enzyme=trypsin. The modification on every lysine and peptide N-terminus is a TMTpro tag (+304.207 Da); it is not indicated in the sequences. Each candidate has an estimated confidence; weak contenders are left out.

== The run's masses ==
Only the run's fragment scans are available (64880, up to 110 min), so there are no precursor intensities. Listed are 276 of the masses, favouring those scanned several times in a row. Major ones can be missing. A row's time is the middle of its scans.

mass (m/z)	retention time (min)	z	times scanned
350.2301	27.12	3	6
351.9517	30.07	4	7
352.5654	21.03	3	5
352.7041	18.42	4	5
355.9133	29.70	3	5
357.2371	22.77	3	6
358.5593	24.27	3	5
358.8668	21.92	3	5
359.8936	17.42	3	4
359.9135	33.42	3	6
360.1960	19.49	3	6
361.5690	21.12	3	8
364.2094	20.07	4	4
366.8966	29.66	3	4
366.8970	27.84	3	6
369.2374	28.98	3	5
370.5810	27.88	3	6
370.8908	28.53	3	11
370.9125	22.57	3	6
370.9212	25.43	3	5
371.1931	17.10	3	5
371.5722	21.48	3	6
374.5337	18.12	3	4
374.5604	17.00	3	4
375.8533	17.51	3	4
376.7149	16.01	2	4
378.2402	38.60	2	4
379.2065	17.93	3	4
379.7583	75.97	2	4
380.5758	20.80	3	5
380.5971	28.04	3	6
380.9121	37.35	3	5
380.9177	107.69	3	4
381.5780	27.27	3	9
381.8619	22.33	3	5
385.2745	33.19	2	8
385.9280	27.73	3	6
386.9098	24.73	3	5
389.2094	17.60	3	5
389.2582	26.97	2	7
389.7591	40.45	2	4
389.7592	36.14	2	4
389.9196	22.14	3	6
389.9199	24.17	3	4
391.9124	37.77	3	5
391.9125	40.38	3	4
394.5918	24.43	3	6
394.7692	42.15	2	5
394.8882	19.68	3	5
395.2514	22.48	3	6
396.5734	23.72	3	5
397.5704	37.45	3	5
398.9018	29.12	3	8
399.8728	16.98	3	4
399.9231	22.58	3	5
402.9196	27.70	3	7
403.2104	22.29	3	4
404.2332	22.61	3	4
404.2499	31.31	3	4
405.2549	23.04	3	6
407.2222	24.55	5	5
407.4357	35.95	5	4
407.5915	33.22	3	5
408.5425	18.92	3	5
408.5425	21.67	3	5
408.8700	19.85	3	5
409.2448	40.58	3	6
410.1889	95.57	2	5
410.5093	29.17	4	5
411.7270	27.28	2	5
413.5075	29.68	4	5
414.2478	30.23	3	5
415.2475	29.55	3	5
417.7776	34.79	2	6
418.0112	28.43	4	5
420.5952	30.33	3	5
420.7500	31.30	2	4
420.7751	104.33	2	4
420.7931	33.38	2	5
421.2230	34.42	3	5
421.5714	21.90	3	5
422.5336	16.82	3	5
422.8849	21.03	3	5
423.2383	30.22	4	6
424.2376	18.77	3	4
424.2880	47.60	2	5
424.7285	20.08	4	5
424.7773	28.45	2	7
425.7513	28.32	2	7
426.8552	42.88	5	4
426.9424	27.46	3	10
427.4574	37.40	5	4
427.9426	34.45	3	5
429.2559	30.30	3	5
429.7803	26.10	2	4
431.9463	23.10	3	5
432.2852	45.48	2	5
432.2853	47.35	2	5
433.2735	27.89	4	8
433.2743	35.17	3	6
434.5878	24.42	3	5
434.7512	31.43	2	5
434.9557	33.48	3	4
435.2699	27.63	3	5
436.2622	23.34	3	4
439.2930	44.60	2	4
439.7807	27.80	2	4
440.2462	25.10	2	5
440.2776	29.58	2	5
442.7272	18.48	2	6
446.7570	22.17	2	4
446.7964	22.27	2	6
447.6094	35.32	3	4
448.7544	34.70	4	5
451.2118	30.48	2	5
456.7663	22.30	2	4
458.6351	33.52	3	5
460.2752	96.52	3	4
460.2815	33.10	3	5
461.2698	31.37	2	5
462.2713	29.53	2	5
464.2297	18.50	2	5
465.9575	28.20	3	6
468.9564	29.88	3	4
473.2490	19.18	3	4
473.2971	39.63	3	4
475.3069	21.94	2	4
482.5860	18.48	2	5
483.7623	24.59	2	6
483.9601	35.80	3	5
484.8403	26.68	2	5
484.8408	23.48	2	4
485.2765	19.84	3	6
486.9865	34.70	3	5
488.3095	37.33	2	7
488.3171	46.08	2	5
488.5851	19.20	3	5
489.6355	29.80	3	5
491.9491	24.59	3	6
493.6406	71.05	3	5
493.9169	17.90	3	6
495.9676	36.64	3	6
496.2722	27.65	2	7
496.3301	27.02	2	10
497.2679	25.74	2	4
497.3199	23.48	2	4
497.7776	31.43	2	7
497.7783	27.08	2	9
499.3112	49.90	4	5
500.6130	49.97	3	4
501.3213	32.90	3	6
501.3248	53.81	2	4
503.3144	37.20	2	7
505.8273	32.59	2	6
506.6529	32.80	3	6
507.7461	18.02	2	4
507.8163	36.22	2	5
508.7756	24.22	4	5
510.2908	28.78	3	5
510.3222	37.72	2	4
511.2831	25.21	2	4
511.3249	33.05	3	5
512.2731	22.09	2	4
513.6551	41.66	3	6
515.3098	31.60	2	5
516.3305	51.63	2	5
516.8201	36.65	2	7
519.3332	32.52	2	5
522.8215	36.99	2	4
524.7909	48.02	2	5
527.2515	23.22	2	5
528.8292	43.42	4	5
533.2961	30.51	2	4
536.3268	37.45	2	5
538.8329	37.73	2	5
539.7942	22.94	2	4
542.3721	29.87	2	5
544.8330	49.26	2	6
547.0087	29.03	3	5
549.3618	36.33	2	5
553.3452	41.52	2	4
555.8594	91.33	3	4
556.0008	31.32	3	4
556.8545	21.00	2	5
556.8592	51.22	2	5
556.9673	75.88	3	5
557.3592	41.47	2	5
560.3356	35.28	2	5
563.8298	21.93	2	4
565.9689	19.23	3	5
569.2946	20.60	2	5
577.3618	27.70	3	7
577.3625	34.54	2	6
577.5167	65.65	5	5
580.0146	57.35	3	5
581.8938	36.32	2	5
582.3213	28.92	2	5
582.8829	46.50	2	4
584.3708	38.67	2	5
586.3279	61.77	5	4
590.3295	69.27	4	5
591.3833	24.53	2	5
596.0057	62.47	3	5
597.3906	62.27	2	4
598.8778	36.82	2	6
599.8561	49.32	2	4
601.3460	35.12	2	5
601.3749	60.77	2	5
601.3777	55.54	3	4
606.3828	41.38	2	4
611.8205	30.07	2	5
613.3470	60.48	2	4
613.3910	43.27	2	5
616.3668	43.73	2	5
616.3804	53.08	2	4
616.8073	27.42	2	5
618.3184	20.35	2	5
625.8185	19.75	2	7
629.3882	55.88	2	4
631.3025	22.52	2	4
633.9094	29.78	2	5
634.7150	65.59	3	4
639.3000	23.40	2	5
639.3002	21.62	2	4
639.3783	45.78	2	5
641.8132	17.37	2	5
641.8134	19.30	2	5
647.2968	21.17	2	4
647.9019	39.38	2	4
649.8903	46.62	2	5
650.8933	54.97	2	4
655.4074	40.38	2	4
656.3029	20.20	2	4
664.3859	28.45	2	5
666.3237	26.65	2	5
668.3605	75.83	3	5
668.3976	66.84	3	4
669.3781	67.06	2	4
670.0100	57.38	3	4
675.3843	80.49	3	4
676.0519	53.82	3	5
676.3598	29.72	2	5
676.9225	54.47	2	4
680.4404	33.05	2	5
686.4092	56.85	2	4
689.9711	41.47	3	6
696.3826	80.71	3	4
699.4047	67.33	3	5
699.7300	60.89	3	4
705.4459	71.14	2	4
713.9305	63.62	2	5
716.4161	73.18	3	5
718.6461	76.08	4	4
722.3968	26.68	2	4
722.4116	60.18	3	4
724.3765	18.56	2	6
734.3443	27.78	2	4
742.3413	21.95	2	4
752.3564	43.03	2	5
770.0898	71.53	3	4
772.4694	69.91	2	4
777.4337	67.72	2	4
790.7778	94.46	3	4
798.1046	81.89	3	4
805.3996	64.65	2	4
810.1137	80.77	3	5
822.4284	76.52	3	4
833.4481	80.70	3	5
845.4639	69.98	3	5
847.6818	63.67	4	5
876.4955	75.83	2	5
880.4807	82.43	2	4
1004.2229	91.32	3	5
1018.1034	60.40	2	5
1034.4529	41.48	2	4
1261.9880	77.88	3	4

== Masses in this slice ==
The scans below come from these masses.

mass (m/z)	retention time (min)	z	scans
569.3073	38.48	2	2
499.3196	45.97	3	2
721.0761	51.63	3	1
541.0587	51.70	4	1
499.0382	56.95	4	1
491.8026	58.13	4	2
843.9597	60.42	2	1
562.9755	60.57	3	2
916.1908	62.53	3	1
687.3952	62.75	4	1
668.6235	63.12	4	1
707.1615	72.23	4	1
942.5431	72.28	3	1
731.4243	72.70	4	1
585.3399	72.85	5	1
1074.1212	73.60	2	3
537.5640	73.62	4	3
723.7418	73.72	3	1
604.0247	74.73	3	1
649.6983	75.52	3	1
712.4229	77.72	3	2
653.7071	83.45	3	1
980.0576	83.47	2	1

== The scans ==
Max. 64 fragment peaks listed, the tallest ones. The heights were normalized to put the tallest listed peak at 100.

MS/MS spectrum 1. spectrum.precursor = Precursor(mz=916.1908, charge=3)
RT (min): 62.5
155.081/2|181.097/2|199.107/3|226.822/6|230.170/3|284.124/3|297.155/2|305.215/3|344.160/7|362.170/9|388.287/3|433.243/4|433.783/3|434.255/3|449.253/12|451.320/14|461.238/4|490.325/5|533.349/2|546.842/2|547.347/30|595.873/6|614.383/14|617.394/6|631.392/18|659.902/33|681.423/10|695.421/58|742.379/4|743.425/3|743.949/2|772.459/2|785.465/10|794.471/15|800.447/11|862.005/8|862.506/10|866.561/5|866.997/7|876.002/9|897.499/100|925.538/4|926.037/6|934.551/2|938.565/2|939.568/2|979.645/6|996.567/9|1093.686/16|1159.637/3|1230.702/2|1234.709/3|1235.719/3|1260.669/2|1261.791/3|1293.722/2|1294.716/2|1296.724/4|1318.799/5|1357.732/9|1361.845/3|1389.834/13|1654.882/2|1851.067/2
Peaks accounted for: 155.081 [internal-PG], 181.097 [internal-PT-H2O], 199.107 [internal-PT], 284.124 [internal-PGE], 297.155 [internal-PAGA], 305.215 [cleaved tag], 344.160 [internal-PTY-H2O], 362.170 [internal-PTY], 433.783 [b2++], 434.255 [b1], 449.253 [y5++], 451.320 [y1], 461.238 [internal-PTYV], 490.325 [b3++], 547.347 [b4++], 595.873 [b5++], 614.383 [y2], 631.392 [b6++], 659.902 [b7++], 695.421 [b8++], 743.425 [y3], 743.949 [b9++], 785.465 [b10-H2O++], 794.471 [b10++], 800.447 [y4], 866.561 [b2], 866.997 [b11-H2O++], 876.002 [b11++], 897.499 [y5], 925.538 [b12++], 926.037 [b12++ M+1], 979.645 [b3], 996.567 [y6], 1093.686 [b4], 1159.637 [y7], 1260.669 [y8], 1318.799 [b7], 1357.732 [y9], 1361.845 [a8], 1389.834 [b8]
Best candidate: EKINPAGAPTYVPGEYK
ID confidence: almost certain, 99%
Next best: n/a

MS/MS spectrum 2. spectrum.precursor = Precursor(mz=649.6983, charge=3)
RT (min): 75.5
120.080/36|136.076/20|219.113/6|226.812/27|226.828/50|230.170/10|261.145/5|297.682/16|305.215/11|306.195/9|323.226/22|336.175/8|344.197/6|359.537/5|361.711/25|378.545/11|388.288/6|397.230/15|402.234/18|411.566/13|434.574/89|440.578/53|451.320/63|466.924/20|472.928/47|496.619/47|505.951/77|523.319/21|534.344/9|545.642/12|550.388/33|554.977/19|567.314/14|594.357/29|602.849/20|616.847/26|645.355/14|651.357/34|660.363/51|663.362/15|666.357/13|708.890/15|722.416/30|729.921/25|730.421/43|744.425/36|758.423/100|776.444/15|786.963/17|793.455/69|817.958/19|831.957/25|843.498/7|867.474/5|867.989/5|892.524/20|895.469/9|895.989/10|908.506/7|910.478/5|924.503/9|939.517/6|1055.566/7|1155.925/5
Peaks accounted for: 120.080 [imm F], 305.215 [cleaved tag], 451.320 [y1], 523.319 [b2], 550.388 [y2], 594.357 [b3], 722.416 [b4], 776.444 [y5-NH3], 793.455 [b5], 892.524 [b6], 908.506 [y6], 1055.566 [y7]
Best candidate: FAAQAVFDGGEVK
ID confidence: almost certain, 99%
Next best: n/a

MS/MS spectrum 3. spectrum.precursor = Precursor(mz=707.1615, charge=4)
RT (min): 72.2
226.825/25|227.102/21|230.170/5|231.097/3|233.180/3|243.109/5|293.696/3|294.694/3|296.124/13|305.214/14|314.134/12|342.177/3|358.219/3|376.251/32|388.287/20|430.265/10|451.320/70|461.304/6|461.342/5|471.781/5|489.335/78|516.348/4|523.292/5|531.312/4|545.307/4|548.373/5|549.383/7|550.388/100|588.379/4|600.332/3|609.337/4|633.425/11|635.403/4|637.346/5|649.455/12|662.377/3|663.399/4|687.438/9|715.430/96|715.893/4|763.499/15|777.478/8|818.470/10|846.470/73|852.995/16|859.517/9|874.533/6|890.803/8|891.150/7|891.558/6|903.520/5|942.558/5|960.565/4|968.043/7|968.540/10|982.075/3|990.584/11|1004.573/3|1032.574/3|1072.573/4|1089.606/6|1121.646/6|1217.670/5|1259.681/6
Peaks accounted for: 227.102 [internal-PE], 231.097 [internal-TE], 243.109 [internal-QN], 296.124 [internal-PES-H2O], 305.214 [cleaved tag], 314.134 [internal-PES], 342.177 [internal-QNV], 376.251 [b1], 451.320 [y1], 461.342 [a2], 489.335 [b2], 550.388 [y2], 633.425 [internal-SLK], 649.455 [y3], 663.399 [internal-KTE], 687.438 [a4], 715.430 [b4], 763.499 [y4], 777.478 [y8++], 846.470 [b5], 852.995 [b10++], 859.517 [internal-PESLK], 874.533 [y5-NH3], 891.558 [y5], 903.520 [b11++], 960.565 [internal-PESLKT], 968.043 [b12++], 968.540 [b12++ M+1], 982.075 [y12-NH3++], 990.584 [y12++], 1072.573 [b7], 1121.646 [y7]
Best candidate: ALPEMPESLKTEQNVVK
ID confidence: almost certain, 99%
Next best: n/a

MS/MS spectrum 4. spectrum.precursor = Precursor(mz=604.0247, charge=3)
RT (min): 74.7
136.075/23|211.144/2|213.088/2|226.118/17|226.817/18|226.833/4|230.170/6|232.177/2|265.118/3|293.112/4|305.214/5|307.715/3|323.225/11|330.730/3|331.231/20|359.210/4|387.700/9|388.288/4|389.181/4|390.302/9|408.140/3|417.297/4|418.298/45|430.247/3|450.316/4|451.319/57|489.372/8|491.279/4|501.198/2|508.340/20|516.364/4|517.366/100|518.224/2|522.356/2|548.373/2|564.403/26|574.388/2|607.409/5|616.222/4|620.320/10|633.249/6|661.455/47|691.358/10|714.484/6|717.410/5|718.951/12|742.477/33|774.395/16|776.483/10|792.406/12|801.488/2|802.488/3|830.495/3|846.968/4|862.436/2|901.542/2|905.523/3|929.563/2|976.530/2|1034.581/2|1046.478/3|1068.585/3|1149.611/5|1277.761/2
Peaks accounted for: 136.075 [imm Y], 211.144 [internal-PL], 213.088 [internal-DP], 226.118 [internal-PQ], 265.118 [internal-YE-CO], 293.112 [internal-YE], 305.214 [cleaved tag], 331.231 [y3++], 389.181 [internal-PQY], 390.302 [a1], 408.140 [internal-YED], 418.298 [b1], 451.319 [y1], 489.372 [a2], 517.366 [b2], 518.224 [internal-PQYE], 564.403 [y2], 633.249 [internal-PQYED], 661.455 [y3], 714.484 [a4], 742.477 [b4], 776.483 [y4], 905.523 [y5], 1034.581 [b6], 1068.585 [y6], 1149.611 [b7]
Best candidate: LVPQYEDPLK
ID confidence: almost certain, 99%
Next best: n/a

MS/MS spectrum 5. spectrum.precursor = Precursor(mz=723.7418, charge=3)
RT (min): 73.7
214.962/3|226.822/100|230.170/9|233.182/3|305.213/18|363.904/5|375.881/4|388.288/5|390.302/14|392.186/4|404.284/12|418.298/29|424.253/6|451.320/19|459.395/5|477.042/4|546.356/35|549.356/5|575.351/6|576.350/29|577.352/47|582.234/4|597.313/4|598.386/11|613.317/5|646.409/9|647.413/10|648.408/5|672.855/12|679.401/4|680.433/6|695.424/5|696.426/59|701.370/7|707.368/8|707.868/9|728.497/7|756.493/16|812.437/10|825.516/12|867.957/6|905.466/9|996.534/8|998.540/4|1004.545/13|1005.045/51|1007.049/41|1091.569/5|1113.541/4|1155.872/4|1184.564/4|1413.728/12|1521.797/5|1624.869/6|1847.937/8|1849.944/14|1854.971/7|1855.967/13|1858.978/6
Peaks accounted for: 305.213 [cleaved tag], 390.302 [a1], 418.298 [b1], 451.320 [y1], 546.356 [b2], 598.386 [y2], 680.433 [y3-NH3], 707.368 [y10++], 707.868 [y10++ M+1], 728.497 [a4], 756.493 [b4], 812.437 [y12++], 825.516 [y5], 867.957 [y13-NH3++], 1091.569 [y7], 1413.728 [y10]
Best candidate: IQPLPPQEDGAVFK and a sodium ion in place of a proton (+21.982 Da), position not fixed by the fragments
ID confidence: highly likely, 90%
Next best: n/a

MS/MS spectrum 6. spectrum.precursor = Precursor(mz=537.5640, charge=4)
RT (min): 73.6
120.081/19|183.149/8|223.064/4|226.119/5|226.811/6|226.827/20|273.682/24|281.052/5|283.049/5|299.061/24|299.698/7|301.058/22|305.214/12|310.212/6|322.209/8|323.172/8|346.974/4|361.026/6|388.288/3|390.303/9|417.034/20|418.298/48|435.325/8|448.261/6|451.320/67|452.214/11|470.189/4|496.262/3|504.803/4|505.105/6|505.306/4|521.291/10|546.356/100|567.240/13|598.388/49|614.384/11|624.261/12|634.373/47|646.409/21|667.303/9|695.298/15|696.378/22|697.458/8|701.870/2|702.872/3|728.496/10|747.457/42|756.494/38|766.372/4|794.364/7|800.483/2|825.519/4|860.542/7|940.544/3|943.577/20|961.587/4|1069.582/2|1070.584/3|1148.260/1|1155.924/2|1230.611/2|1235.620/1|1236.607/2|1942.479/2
Compared with scan 5, this peptide measures about 21.98 Da lighter. Shared peaks include scan 5's b1, b2, b4, y1, y2 and y5. Shifted by that mass, divided by the ion's charge: that scan's y7 to 1069.582, y10++ to 696.378.
Peaks accounted for: 120.081 [imm F], 226.119 [internal-QP], 299.698 [y2++], 305.214 [cleaved tag], 323.172 [internal-PPQ], 390.303 [a1], 418.298 [b1], 451.320 [y1], 452.214 [internal-PPQE], 470.189 [internal-PQED], 546.356 [b2], 567.240 [internal-PPQED], 598.388 [y2], 624.261 [internal-PPQEDG], 696.378 [y10++], 697.458 [y3], 728.496 [a4], 756.494 [b4], 825.519 [y5], 940.544 [y6], 1069.582 [y7]
Best candidate: IQPLPPQEDGAVFK
ID confidence: almost certain, 99%
Next best: n/a

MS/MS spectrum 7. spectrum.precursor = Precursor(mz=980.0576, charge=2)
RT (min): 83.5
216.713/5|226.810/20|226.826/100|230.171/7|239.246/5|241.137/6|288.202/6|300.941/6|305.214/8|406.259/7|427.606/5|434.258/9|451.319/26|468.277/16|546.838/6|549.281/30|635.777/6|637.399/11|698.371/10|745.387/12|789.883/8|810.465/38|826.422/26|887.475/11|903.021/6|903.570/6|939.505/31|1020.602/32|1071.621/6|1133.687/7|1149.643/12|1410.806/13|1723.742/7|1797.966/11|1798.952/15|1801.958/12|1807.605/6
Peaks accounted for: 305.214 [cleaved tag], 451.319 [y1], 468.277 [b1], 698.371 [b3], 810.465 [y4], 826.422 [b4], 939.505 [b5], 1020.602 [y6], 1133.687 [y7], 1149.643 [b7]
Best candidate: YTEQLPLPFDK
ID confidence: almost certain, 99%
Next best: n/a

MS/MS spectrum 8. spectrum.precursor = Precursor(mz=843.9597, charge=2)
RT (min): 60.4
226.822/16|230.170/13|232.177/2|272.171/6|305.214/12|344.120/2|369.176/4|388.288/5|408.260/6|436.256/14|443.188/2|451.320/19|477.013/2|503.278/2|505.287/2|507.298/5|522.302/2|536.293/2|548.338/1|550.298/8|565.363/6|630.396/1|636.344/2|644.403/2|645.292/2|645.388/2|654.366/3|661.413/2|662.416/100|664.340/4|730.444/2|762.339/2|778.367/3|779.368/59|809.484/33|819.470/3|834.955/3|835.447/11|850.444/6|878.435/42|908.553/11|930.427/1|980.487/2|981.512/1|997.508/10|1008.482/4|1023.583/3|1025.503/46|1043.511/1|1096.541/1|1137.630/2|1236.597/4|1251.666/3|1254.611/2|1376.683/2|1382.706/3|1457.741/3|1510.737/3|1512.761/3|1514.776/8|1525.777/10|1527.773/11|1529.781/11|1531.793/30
Peaks accounted for: 305.214 [cleaved tag], 344.120 [internal-NND], 408.260 [a1], 436.256 [b1], 443.188 [internal-NNDV], 451.320 [y1], 522.302 [a2], 548.338 [y2-NH3], 550.298 [b2], 565.363 [y2], 636.344 [a3], 644.403 [y3-H2O], 645.388 [y3-NH3], 662.416 [y3], 664.340 [b3], 762.339 [b4-NH3], 779.368 [b4], 809.484 [y4], 834.955 [precursor-H2O++], 835.447 [precursor-NH3++], 850.444 [a5], 878.435 [b5], 908.553 [y5], 997.508 [a6], 1008.482 [b6-NH3], 1023.583 [y6], 1025.503 [b6], 1137.630 [y7], 1236.597 [b8], 1251.666 [y8]
Best candidate: MNNDVFPNK
ID confidence: almost certain, 99%
Next best: n/a

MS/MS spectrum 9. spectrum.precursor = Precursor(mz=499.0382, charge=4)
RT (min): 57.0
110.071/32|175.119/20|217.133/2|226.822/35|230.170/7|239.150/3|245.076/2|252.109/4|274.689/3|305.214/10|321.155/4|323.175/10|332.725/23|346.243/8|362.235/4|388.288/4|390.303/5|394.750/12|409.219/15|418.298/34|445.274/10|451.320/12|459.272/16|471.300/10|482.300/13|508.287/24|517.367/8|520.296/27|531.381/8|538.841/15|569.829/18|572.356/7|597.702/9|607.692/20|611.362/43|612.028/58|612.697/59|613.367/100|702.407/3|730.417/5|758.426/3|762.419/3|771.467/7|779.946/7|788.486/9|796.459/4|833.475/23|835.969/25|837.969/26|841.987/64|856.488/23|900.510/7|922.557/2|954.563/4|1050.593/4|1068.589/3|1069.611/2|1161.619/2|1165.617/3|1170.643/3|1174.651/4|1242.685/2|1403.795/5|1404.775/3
Peaks accounted for: 110.071 [imm H], 175.119 [y1], 305.214 [cleaved tag], 321.155 [y2-NH3], 323.175 [y5++], 390.303 [a1], 409.219 [y3], 418.298 [b1], 508.287 [y4], 520.296 [b6++], 531.381 [b2], 569.829 [b7++], 758.426 [y6], 788.486 [b4], 1068.589 [y9]
Best candidate: LIEQHNVPLHVAYR
ID confidence: almost certain, 99%
Next best: n/a

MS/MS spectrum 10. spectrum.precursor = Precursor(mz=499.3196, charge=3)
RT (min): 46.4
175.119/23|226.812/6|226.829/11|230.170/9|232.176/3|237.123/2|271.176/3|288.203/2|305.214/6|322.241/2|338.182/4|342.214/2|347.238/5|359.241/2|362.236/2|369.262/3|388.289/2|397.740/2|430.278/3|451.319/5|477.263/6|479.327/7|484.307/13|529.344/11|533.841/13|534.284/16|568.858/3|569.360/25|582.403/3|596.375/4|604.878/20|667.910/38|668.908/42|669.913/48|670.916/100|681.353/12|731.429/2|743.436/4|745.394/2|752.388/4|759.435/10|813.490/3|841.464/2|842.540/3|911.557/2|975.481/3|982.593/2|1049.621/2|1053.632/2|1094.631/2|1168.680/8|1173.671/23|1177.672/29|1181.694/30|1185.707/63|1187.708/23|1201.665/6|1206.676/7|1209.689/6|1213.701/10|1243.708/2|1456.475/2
Peaks accounted for: 175.119 [y1], 271.176 [y2-NH3], 288.203 [y2], 305.214 [cleaved tag], 342.214 [y3-NH3], 359.241 [y3], 369.262 [b1++], 430.278 [y4], 484.307 [b3++], 529.344 [y5], 533.841 [b4++], 569.360 [b5++], 604.878 [b6++], 759.435 [y7]
Best candidate: KTEVAALR
ID confidence: almost certain, 99%
Next best: n/a

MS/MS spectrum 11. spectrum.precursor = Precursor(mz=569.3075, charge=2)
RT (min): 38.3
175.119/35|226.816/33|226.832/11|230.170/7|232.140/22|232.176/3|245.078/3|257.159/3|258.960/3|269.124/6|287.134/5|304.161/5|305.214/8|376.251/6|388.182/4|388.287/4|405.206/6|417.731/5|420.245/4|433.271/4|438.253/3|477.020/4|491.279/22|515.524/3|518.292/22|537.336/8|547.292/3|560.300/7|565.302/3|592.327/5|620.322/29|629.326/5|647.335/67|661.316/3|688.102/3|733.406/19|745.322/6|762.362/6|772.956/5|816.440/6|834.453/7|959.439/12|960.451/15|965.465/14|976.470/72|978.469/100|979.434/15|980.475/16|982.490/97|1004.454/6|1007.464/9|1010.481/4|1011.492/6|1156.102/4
Peaks accounted for: 175.119 [y1], 287.134 [y2-NH3], 304.161 [y2], 305.214 [cleaved tag], 376.251 [b1], 388.182 [y3-NH3], 405.206 [y3], 491.279 [b2], 518.292 [y4], 560.300 [precursor-H2O++], 592.327 [a3], 620.322 [b3], 629.326 [y5-H2O], 647.335 [y5], 733.406 [b4], 762.362 [y6], 816.440 [b5-H2O], 834.453 [b5]
Best candidate: ADELTER
ID confidence: almost certain, 99%
Next best: n/a

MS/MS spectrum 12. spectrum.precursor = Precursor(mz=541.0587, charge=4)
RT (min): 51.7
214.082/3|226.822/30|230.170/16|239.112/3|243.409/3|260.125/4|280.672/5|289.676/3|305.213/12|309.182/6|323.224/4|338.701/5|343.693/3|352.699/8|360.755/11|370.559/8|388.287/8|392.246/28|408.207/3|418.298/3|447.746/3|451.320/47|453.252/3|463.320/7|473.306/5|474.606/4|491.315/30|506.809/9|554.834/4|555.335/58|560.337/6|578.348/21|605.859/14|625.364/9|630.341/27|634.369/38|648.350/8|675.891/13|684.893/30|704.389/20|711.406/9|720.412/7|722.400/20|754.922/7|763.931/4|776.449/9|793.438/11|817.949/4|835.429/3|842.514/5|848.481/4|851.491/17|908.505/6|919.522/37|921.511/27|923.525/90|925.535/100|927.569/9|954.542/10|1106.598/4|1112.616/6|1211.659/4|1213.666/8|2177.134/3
Peaks accounted for: 260.125 [internal-SAT], 305.213 [cleaved tag], 360.755 [y3++], 370.559 [y6+++], 392.246 [b1], 451.320 [y1], 463.320 [a2], 473.306 [b2-H2O], 491.315 [b2], 506.809 [y5++], 555.335 [y6++], 560.337 [b3-H2O], 578.348 [b3], 605.859 [y7++], 625.364 [y8-H2O++], 634.369 [y8++], 675.891 [y9-H2O++], 684.893 [y9++], 704.389 [b5-H2O], 711.406 [y10-H2O++], 720.412 [y10++], 722.400 [b5], 754.922 [y11-H2O++], 763.931 [y11++], 793.438 [b6]
Best candidate: SVSGSATGTPYELRK
ID confidence: almost certain, 99%
Next best: n/a

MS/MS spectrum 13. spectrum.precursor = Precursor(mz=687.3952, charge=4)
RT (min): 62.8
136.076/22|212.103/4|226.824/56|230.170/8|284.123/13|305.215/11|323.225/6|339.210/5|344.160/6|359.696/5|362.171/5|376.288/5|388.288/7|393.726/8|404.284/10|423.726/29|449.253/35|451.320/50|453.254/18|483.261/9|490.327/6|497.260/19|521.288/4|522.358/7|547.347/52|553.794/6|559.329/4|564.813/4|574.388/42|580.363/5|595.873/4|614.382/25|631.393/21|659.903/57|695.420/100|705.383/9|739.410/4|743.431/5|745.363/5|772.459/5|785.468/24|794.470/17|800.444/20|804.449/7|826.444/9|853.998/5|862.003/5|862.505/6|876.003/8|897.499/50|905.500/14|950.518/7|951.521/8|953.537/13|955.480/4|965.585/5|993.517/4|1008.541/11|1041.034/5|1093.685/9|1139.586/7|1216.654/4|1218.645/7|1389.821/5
The same neutral mass as scan 1, at another charge and at about the same time. Recurring here: scan 1's b10++, b11++, y1, y2, y3, y4, y5 and y5++.
Peaks accounted for: 136.076 [imm Y], 212.103 [internal-NP], 284.123 [internal-PGE], 305.215 [cleaved tag], 344.160 [internal-PTY-H2O], 362.171 [internal-PTY], 449.253 [y5++], 451.320 [y1], 490.327 [b3++], 547.347 [b4++], 595.873 [b5++], 614.382 [y2], 631.393 [b6++], 659.903 [b7++], 695.420 [b8++], 743.431 [y3], 785.468 [b10-H2O++], 794.470 [b10++], 800.444 [y4], 876.003 [b11++], 897.499 [y5], 1093.685 [b4], 1389.821 [b8]
Best candidate: EKINPAGAPTYVPGEYK
ID confidence: almost certain, 99%
Next best: n/a

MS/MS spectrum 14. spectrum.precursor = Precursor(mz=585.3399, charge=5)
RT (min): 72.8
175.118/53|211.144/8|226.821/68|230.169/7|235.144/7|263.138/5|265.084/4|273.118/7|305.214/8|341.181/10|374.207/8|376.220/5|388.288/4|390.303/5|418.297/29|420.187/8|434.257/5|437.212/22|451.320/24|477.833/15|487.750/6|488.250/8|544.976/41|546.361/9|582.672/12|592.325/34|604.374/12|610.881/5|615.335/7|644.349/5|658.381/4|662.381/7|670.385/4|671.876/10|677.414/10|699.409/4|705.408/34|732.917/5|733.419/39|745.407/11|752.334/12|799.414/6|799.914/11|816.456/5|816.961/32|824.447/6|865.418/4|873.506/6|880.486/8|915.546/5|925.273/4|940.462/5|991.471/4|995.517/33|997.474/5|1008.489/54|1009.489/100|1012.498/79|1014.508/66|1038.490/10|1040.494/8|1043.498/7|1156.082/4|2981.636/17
Peaks accounted for: 305.214 [cleaved tag], 374.207 [internal-PLY], 376.220 [internal-LYV], 434.257 [b1], 451.320 [y1], 477.833 [y3++], 544.976 [y9+++], 546.361 [y4++], 582.672 [y10+++], 592.325 [b3], 610.881 [y5++], 677.414 [a4], 705.408 [b4], 732.917 [y7++], 816.961 [y9++], 873.506 [y10++], 915.546 [b6]
Best candidate: ETGIPLYVLPAEDEHAKK
ID confidence: almost certain, 99%
Next best: n/a

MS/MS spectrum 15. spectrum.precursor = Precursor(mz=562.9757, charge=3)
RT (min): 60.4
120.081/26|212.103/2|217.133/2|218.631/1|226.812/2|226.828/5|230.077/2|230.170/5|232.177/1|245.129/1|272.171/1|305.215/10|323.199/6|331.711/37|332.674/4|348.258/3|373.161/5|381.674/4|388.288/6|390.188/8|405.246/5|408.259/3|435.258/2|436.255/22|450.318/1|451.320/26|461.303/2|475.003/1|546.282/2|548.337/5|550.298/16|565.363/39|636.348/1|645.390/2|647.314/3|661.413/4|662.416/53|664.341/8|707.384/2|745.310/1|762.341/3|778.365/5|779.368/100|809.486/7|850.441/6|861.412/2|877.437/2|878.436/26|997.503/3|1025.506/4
Same neutral mass as scan 8, in a different charge state and at about the same time. The peaks in common include scan 8's b3, b4, b5, b6, y1, y2, y3 and y4.
Peaks accounted for: 120.081 [imm F], 212.103 [internal-PN], 217.133 [internal-FP-CO], 230.077 [internal-ND], 245.129 [internal-FP], 305.215 [cleaved tag], 323.199 [y3-NH3++], 331.711 [y3++], 405.246 [y4++], 408.259 [a1], 436.255 [b1], 451.320 [y1], 548.337 [y2-NH3], 550.298 [b2], 565.363 [y2], 636.348 [a3], 645.390 [y3-NH3], 647.314 [b3-NH3], 662.416 [y3], 664.341 [b3], 762.341 [b4-NH3], 779.368 [b4], 809.486 [y4], 850.441 [a5], 861.412 [b5-NH3], 878.436 [b5], 997.503 [a6], 1025.506 [b6]
Best candidate: MNNDVFPNK
ID confidence: almost certain, 99%
Next best: n/a

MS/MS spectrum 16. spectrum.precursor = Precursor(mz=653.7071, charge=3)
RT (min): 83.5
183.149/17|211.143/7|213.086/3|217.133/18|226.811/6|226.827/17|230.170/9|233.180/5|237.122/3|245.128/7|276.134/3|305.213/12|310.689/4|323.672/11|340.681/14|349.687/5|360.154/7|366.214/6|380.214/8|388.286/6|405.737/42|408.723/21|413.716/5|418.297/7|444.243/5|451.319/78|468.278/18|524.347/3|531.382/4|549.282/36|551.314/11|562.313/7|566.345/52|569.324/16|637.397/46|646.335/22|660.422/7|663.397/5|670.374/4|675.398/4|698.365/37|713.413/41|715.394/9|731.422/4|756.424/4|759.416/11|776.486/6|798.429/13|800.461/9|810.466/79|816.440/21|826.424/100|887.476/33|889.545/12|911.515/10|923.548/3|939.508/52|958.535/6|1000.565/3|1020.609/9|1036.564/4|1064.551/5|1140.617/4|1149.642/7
The same neutral mass as scan 7, at another charge and at about the same time. Recurring here: scan 7's b1, b3, b4, b5, b7, y1, y4 and y6.
Peaks accounted for: 183.149 [internal-LP-CO], 211.143 [internal-LP], 217.133 [internal-PF-CO], 245.128 [internal-PF], 305.213 [cleaved tag], 360.154 [internal-PFD], 405.737 [y4++], 451.319 [y1], 468.278 [b1], 551.314 [b2-H2O], 566.345 [y2], 569.324 [b2], 670.374 [a3], 698.365 [b3], 713.413 [y3], 798.429 [a4], 810.466 [y4], 826.424 [b4], 911.515 [a5], 923.548 [y5], 939.508 [b5], 1020.609 [y6], 1036.564 [b6], 1149.642 [b7]
Best candidate: YTEQLPLPFDK
ID confidence: almost certain, 99%
Next best: n/a

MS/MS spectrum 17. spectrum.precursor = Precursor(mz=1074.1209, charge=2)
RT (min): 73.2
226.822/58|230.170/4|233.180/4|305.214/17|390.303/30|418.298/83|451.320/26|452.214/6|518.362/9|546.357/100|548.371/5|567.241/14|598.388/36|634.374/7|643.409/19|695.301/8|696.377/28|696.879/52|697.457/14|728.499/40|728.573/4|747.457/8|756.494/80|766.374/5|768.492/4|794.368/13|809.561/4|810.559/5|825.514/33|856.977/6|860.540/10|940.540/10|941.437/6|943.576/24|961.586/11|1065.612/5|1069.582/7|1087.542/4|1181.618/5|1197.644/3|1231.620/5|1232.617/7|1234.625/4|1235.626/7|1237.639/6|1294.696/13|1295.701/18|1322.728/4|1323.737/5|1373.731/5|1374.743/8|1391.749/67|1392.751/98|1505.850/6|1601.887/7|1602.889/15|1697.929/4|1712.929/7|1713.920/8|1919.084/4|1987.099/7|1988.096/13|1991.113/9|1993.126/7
The same neutral mass as scan 6, at another charge and at about the same time. Recurring here: scan 6's b4, y1, y2, y3, y5, y6, y7 and y10++.
Peaks accounted for: 305.214 [cleaved tag], 390.303 [a1], 418.298 [b1], 451.320 [y1], 452.214 [internal-PPQE], 518.362 [a2], 546.357 [b2], 567.241 [internal-PPQED], 598.388 [y2], 643.409 [b3], 696.377 [y10++], 697.457 [y3], 728.499 [a4], 756.494 [b4], 768.492 [y4], 825.514 [y5], 940.540 [y6], 1065.612 [precursor-NH3++], 1069.582 [y7], 1197.644 [y8], 1294.696 [y9], 1295.701 [y9 M+1], 1322.728 [b9], 1323.737 [b9 M+1], 1373.731 [y10-H2O], 1374.743 [y10-H2O M+1], 1391.749 [y10], 1392.751 [y10 M+1], 1601.887 [y12], 1712.929 [y13-NH3], 1713.920 [y13-NH3 M+1]
Best candidate: IQPLPPQEDGAVFK
ID confidence: almost certain, 99%
Next best: n/a

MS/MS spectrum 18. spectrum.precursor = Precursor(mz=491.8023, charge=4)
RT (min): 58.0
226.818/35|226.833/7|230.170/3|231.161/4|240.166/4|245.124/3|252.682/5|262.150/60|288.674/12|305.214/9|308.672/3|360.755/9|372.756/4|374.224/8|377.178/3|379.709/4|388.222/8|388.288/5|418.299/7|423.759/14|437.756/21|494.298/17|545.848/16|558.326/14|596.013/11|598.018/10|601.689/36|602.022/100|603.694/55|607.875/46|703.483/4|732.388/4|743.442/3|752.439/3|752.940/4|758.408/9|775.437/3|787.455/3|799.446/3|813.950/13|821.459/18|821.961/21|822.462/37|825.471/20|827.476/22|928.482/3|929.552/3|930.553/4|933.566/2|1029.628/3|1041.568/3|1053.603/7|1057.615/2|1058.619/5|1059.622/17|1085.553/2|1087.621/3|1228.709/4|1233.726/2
Peaks accounted for: 231.161 [b1++], 288.674 [b2++], 305.214 [cleaved tag], 308.672 [b3-NH3++], 360.755 [y3++], 379.709 [b5-NH3++], 388.222 [b5++], 437.756 [b6++], 494.298 [b7++], 545.848 [y6++], 558.326 [b8++], 703.483 [y3-NH3], 743.442 [y11-H2O++], 752.439 [y11++], 752.940 [y11++ M+1], 758.408 [b5-NH3], 775.437 [b5]
Best candidate: RDGAAVLQELKR
ID confidence: almost certain, 99%
Next best: n/a

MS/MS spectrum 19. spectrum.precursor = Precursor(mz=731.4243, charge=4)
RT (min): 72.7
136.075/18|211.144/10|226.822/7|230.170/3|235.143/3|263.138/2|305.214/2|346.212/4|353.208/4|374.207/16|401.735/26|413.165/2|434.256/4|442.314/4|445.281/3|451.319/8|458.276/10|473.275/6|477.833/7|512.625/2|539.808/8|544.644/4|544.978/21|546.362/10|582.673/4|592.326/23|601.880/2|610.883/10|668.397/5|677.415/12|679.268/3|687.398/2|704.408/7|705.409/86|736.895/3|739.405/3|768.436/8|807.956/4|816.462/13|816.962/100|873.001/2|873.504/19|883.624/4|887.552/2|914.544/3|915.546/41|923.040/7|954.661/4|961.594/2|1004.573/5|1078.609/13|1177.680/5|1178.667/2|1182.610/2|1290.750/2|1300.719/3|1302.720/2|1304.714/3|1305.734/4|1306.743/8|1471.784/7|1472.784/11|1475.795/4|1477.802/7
The same neutral mass as scan 14, in a different charge state and at about the same time. The peaks in common include that scan's y1, y3++, y4++, y5++, y9++, y9+++, y10++ and y10+++.
Peaks accounted for: 136.075 [imm Y], 211.144 [internal-IP], 235.143 [internal-YV-CO], 263.138 [internal-YV], 305.214 [cleaved tag], 374.207 [internal-PLY], 413.165 [internal-PAED], 434.256 [b1], 442.314 [y2++], 451.319 [y1], 473.275 [internal-PLYV], 477.833 [y3++], 512.625 [y8+++], 544.978 [y9+++], 546.362 [y4++], 582.673 [y10+++], 592.326 [b3], 601.880 [y5-H2O++], 610.883 [y5++], 668.397 [y6++], 677.415 [a4], 679.268 [internal-PAEDEH], 687.398 [b4-H2O], 705.409 [b4], 768.436 [y8++], 807.956 [y9-H2O++], 816.962 [y9++], 873.504 [y10++], 883.624 [y2], 887.552 [a6], 915.546 [b6], 923.040 [y11++], 954.661 [y3], 1004.573 [y12++], 1078.609 [b7], 1177.680 [b8], 1290.750 [b9]
Best candidate: ETGIPLYVLPAEDEHAKK
ID confidence: almost certain, 99%
Next best: n/a

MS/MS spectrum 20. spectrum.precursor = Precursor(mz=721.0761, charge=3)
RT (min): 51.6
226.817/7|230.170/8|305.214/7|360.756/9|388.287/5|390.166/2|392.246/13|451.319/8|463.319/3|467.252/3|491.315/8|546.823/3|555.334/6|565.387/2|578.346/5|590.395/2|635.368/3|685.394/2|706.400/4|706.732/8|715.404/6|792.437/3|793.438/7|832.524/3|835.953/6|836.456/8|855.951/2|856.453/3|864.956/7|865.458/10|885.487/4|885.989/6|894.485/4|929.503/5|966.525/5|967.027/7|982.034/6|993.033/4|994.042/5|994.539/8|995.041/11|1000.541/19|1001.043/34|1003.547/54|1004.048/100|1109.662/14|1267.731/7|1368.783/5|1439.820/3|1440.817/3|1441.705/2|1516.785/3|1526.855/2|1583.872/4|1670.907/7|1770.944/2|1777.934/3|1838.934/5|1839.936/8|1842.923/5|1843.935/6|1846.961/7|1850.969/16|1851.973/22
Same neutral mass as scan 12, in a different charge state and at about the same time. Recurring here: that scan's b1, b2, b3, b6, y1, y3++ and y6++.
Peaks accounted for: 305.214 [cleaved tag], 360.756 [y3++], 390.166 [internal-PYE], 392.246 [b1], 451.319 [y1], 463.319 [a2], 491.315 [b2], 546.823 [y6-NH3++], 555.334 [y6++], 578.346 [b3], 590.395 [y2-NH3], 635.368 [b4], 715.404 [precursor-NH3+++], 792.437 [y12++], 793.438 [b6], 832.524 [y4-NH3], 835.953 [y13++], 836.456 [y13++ M+1], 855.951 [b14++], 856.453 [b14++ M+1], 885.487 [y14++], 885.989 [y14++ M+1], 894.485 [b7], 1109.662 [y6], 1267.731 [y8], 1368.783 [y9], 1439.820 [y10], 1440.817 [y10 M+1], 1441.705 [b12], 1526.855 [y11], 1583.872 [y12], 1670.907 [y13]
Best candidate: SVSGSATGTPYELRK
ID confidence: almost certain, 99%
Next best: n/a

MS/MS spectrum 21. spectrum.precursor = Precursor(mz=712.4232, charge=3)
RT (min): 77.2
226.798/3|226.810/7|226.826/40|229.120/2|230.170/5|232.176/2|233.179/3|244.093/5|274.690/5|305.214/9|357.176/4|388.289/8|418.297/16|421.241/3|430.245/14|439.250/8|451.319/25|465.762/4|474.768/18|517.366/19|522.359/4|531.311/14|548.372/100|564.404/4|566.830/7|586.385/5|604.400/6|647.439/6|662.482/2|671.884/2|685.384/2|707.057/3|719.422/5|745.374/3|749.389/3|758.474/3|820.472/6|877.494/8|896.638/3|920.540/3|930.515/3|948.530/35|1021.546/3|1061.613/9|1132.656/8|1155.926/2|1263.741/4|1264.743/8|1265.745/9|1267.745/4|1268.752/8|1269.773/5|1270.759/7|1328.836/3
Peaks accounted for: 229.120 [internal-LD], 244.093 [internal-DQ], 274.690 [y2++], 305.214 [cleaved tag], 357.176 [internal-LDQ], 418.297 [b1], 451.319 [y1], 517.366 [b2], 548.372 [y2], 586.385 [b3-H2O], 604.400 [b3], 647.439 [y3], 719.422 [b4], 758.474 [y4-NH3], 820.472 [b5], 877.494 [b6], 920.540 [a7], 930.515 [b7-H2O], 948.530 [b7], 1061.613 [b8], 1132.656 [b9]
Best candidate: IVSN[Deamidated]TGALALDQVPK
ID confidence: almost certain, 99%
Next best: n/a

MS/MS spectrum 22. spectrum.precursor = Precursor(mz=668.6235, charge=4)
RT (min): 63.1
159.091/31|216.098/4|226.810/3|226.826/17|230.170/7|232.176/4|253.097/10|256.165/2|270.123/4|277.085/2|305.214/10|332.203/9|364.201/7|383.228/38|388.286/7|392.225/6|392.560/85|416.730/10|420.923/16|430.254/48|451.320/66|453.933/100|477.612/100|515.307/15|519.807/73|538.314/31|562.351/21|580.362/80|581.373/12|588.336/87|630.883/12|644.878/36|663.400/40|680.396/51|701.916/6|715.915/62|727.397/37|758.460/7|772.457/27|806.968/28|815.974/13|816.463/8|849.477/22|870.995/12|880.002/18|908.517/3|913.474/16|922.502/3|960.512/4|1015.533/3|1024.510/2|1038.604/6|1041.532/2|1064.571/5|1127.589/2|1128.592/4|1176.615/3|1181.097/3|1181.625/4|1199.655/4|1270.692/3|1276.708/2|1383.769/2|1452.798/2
Peaks accounted for: 159.091 [imm W], 216.098 [internal-SQ], 256.165 [internal-LAA], 277.085 [internal-M[Oxidation]E], 305.214 [cleaved tag], 332.203 [y3-CH4SO++], 364.201 [y3++], 392.560 [b5+++], 430.254 [b6+++], 451.320 [y1], 453.933 [b7+++], 477.612 [b8+++], 515.307 [b9+++], 519.807 [b4++], 562.351 [y2-H2O], 580.362 [y2], 588.336 [b5++], 644.878 [b6++], 663.400 [y3-CH4SO], 680.396 [b7++], 715.915 [b8++], 727.397 [y3], 772.457 [b9++], 806.968 [b10-H2O++], 815.974 [b10++], 849.477 [y4-CH4SO], 870.995 [b11-H2O++], 880.002 [b11++], 913.474 [y4], 1024.510 [y5-NH3], 1038.604 [b4], 1041.532 [y5], 1064.571 [y6-CH4SO]
Best candidate: GEKDHLAALSQWM[Oxidation]EK
ID confidence: almost certain, 99%
Next best: n/a

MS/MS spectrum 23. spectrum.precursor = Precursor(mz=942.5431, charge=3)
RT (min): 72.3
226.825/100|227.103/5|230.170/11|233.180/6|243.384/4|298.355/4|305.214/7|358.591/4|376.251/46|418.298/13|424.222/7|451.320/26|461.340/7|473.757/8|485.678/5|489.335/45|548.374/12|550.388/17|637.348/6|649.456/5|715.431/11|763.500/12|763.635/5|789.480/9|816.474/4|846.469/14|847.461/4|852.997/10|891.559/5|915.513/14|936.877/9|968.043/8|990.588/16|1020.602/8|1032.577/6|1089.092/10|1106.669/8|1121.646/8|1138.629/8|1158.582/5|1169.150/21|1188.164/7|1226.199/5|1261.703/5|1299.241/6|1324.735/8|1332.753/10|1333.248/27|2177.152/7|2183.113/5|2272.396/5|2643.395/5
Same neutral mass as scan 3, at another charge and at about the same time. Shared peaks include scan 3's b12++, y1, y2, y3, y4, y5, y7 and y12++.
Peaks accounted for: 227.103 [internal-PE], 305.214 [cleaved tag], 376.251 [b1], 451.320 [y1], 461.340 [a2], 489.335 [b2], 550.388 [y2], 649.456 [y3], 715.431 [b4], 763.500 [y4], 846.469 [b5], 852.997 [b10++], 891.559 [y5], 936.877 [precursor-NH3+++], 968.043 [b12++], 990.588 [y12++], 1020.602 [y6], 1089.092 [b14++], 1121.646 [y7], 1138.629 [b15++], 1169.150 [y15++], 1188.164 [b16++]
Best candidate: ALPEMPESLKTEQNVVK
ID confidence: almost certain, 99%
Next best: n/a

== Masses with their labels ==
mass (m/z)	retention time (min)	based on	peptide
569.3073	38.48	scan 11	ADELTER
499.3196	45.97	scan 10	KTEVAALR
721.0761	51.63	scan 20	SVSGSATGTPYELRK
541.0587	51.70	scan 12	SVSGSATGTPYELRK
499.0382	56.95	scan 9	LIEQHNVPLHVAYR
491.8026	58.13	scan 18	RDGAAVLQELKR
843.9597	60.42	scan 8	MNNDVFPNK
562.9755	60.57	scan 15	MNNDVFPNK
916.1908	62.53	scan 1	EKINPAGAPTYVPGEYK
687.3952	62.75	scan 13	EKINPAGAPTYVPGEYK
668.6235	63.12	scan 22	GEKDHLAALSQWM[Oxidation]EK
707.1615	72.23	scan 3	ALPEMPESLKTEQNVVK
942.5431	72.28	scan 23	ALPEMPESLKTEQNVVK
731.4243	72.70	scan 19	ETGIPLYVLPAEDEHAKK
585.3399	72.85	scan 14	ETGIPLYVLPAEDEHAKK
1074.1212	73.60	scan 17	IQPLPPQEDGAVFK
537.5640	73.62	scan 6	IQPLPPQEDGAVFK
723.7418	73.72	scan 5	IQPLPPQEDGAVFK + a sodium ion in place of a proton (+21.982 Da) (site open)
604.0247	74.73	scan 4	LVPQYEDPLK
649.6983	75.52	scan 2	FAAQAVFDGGEVK
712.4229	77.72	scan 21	IVSN[Deamidated]TGALALDQVPK
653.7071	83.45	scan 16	YTEQLPLPFDK
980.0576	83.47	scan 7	YTEQLPLPFDK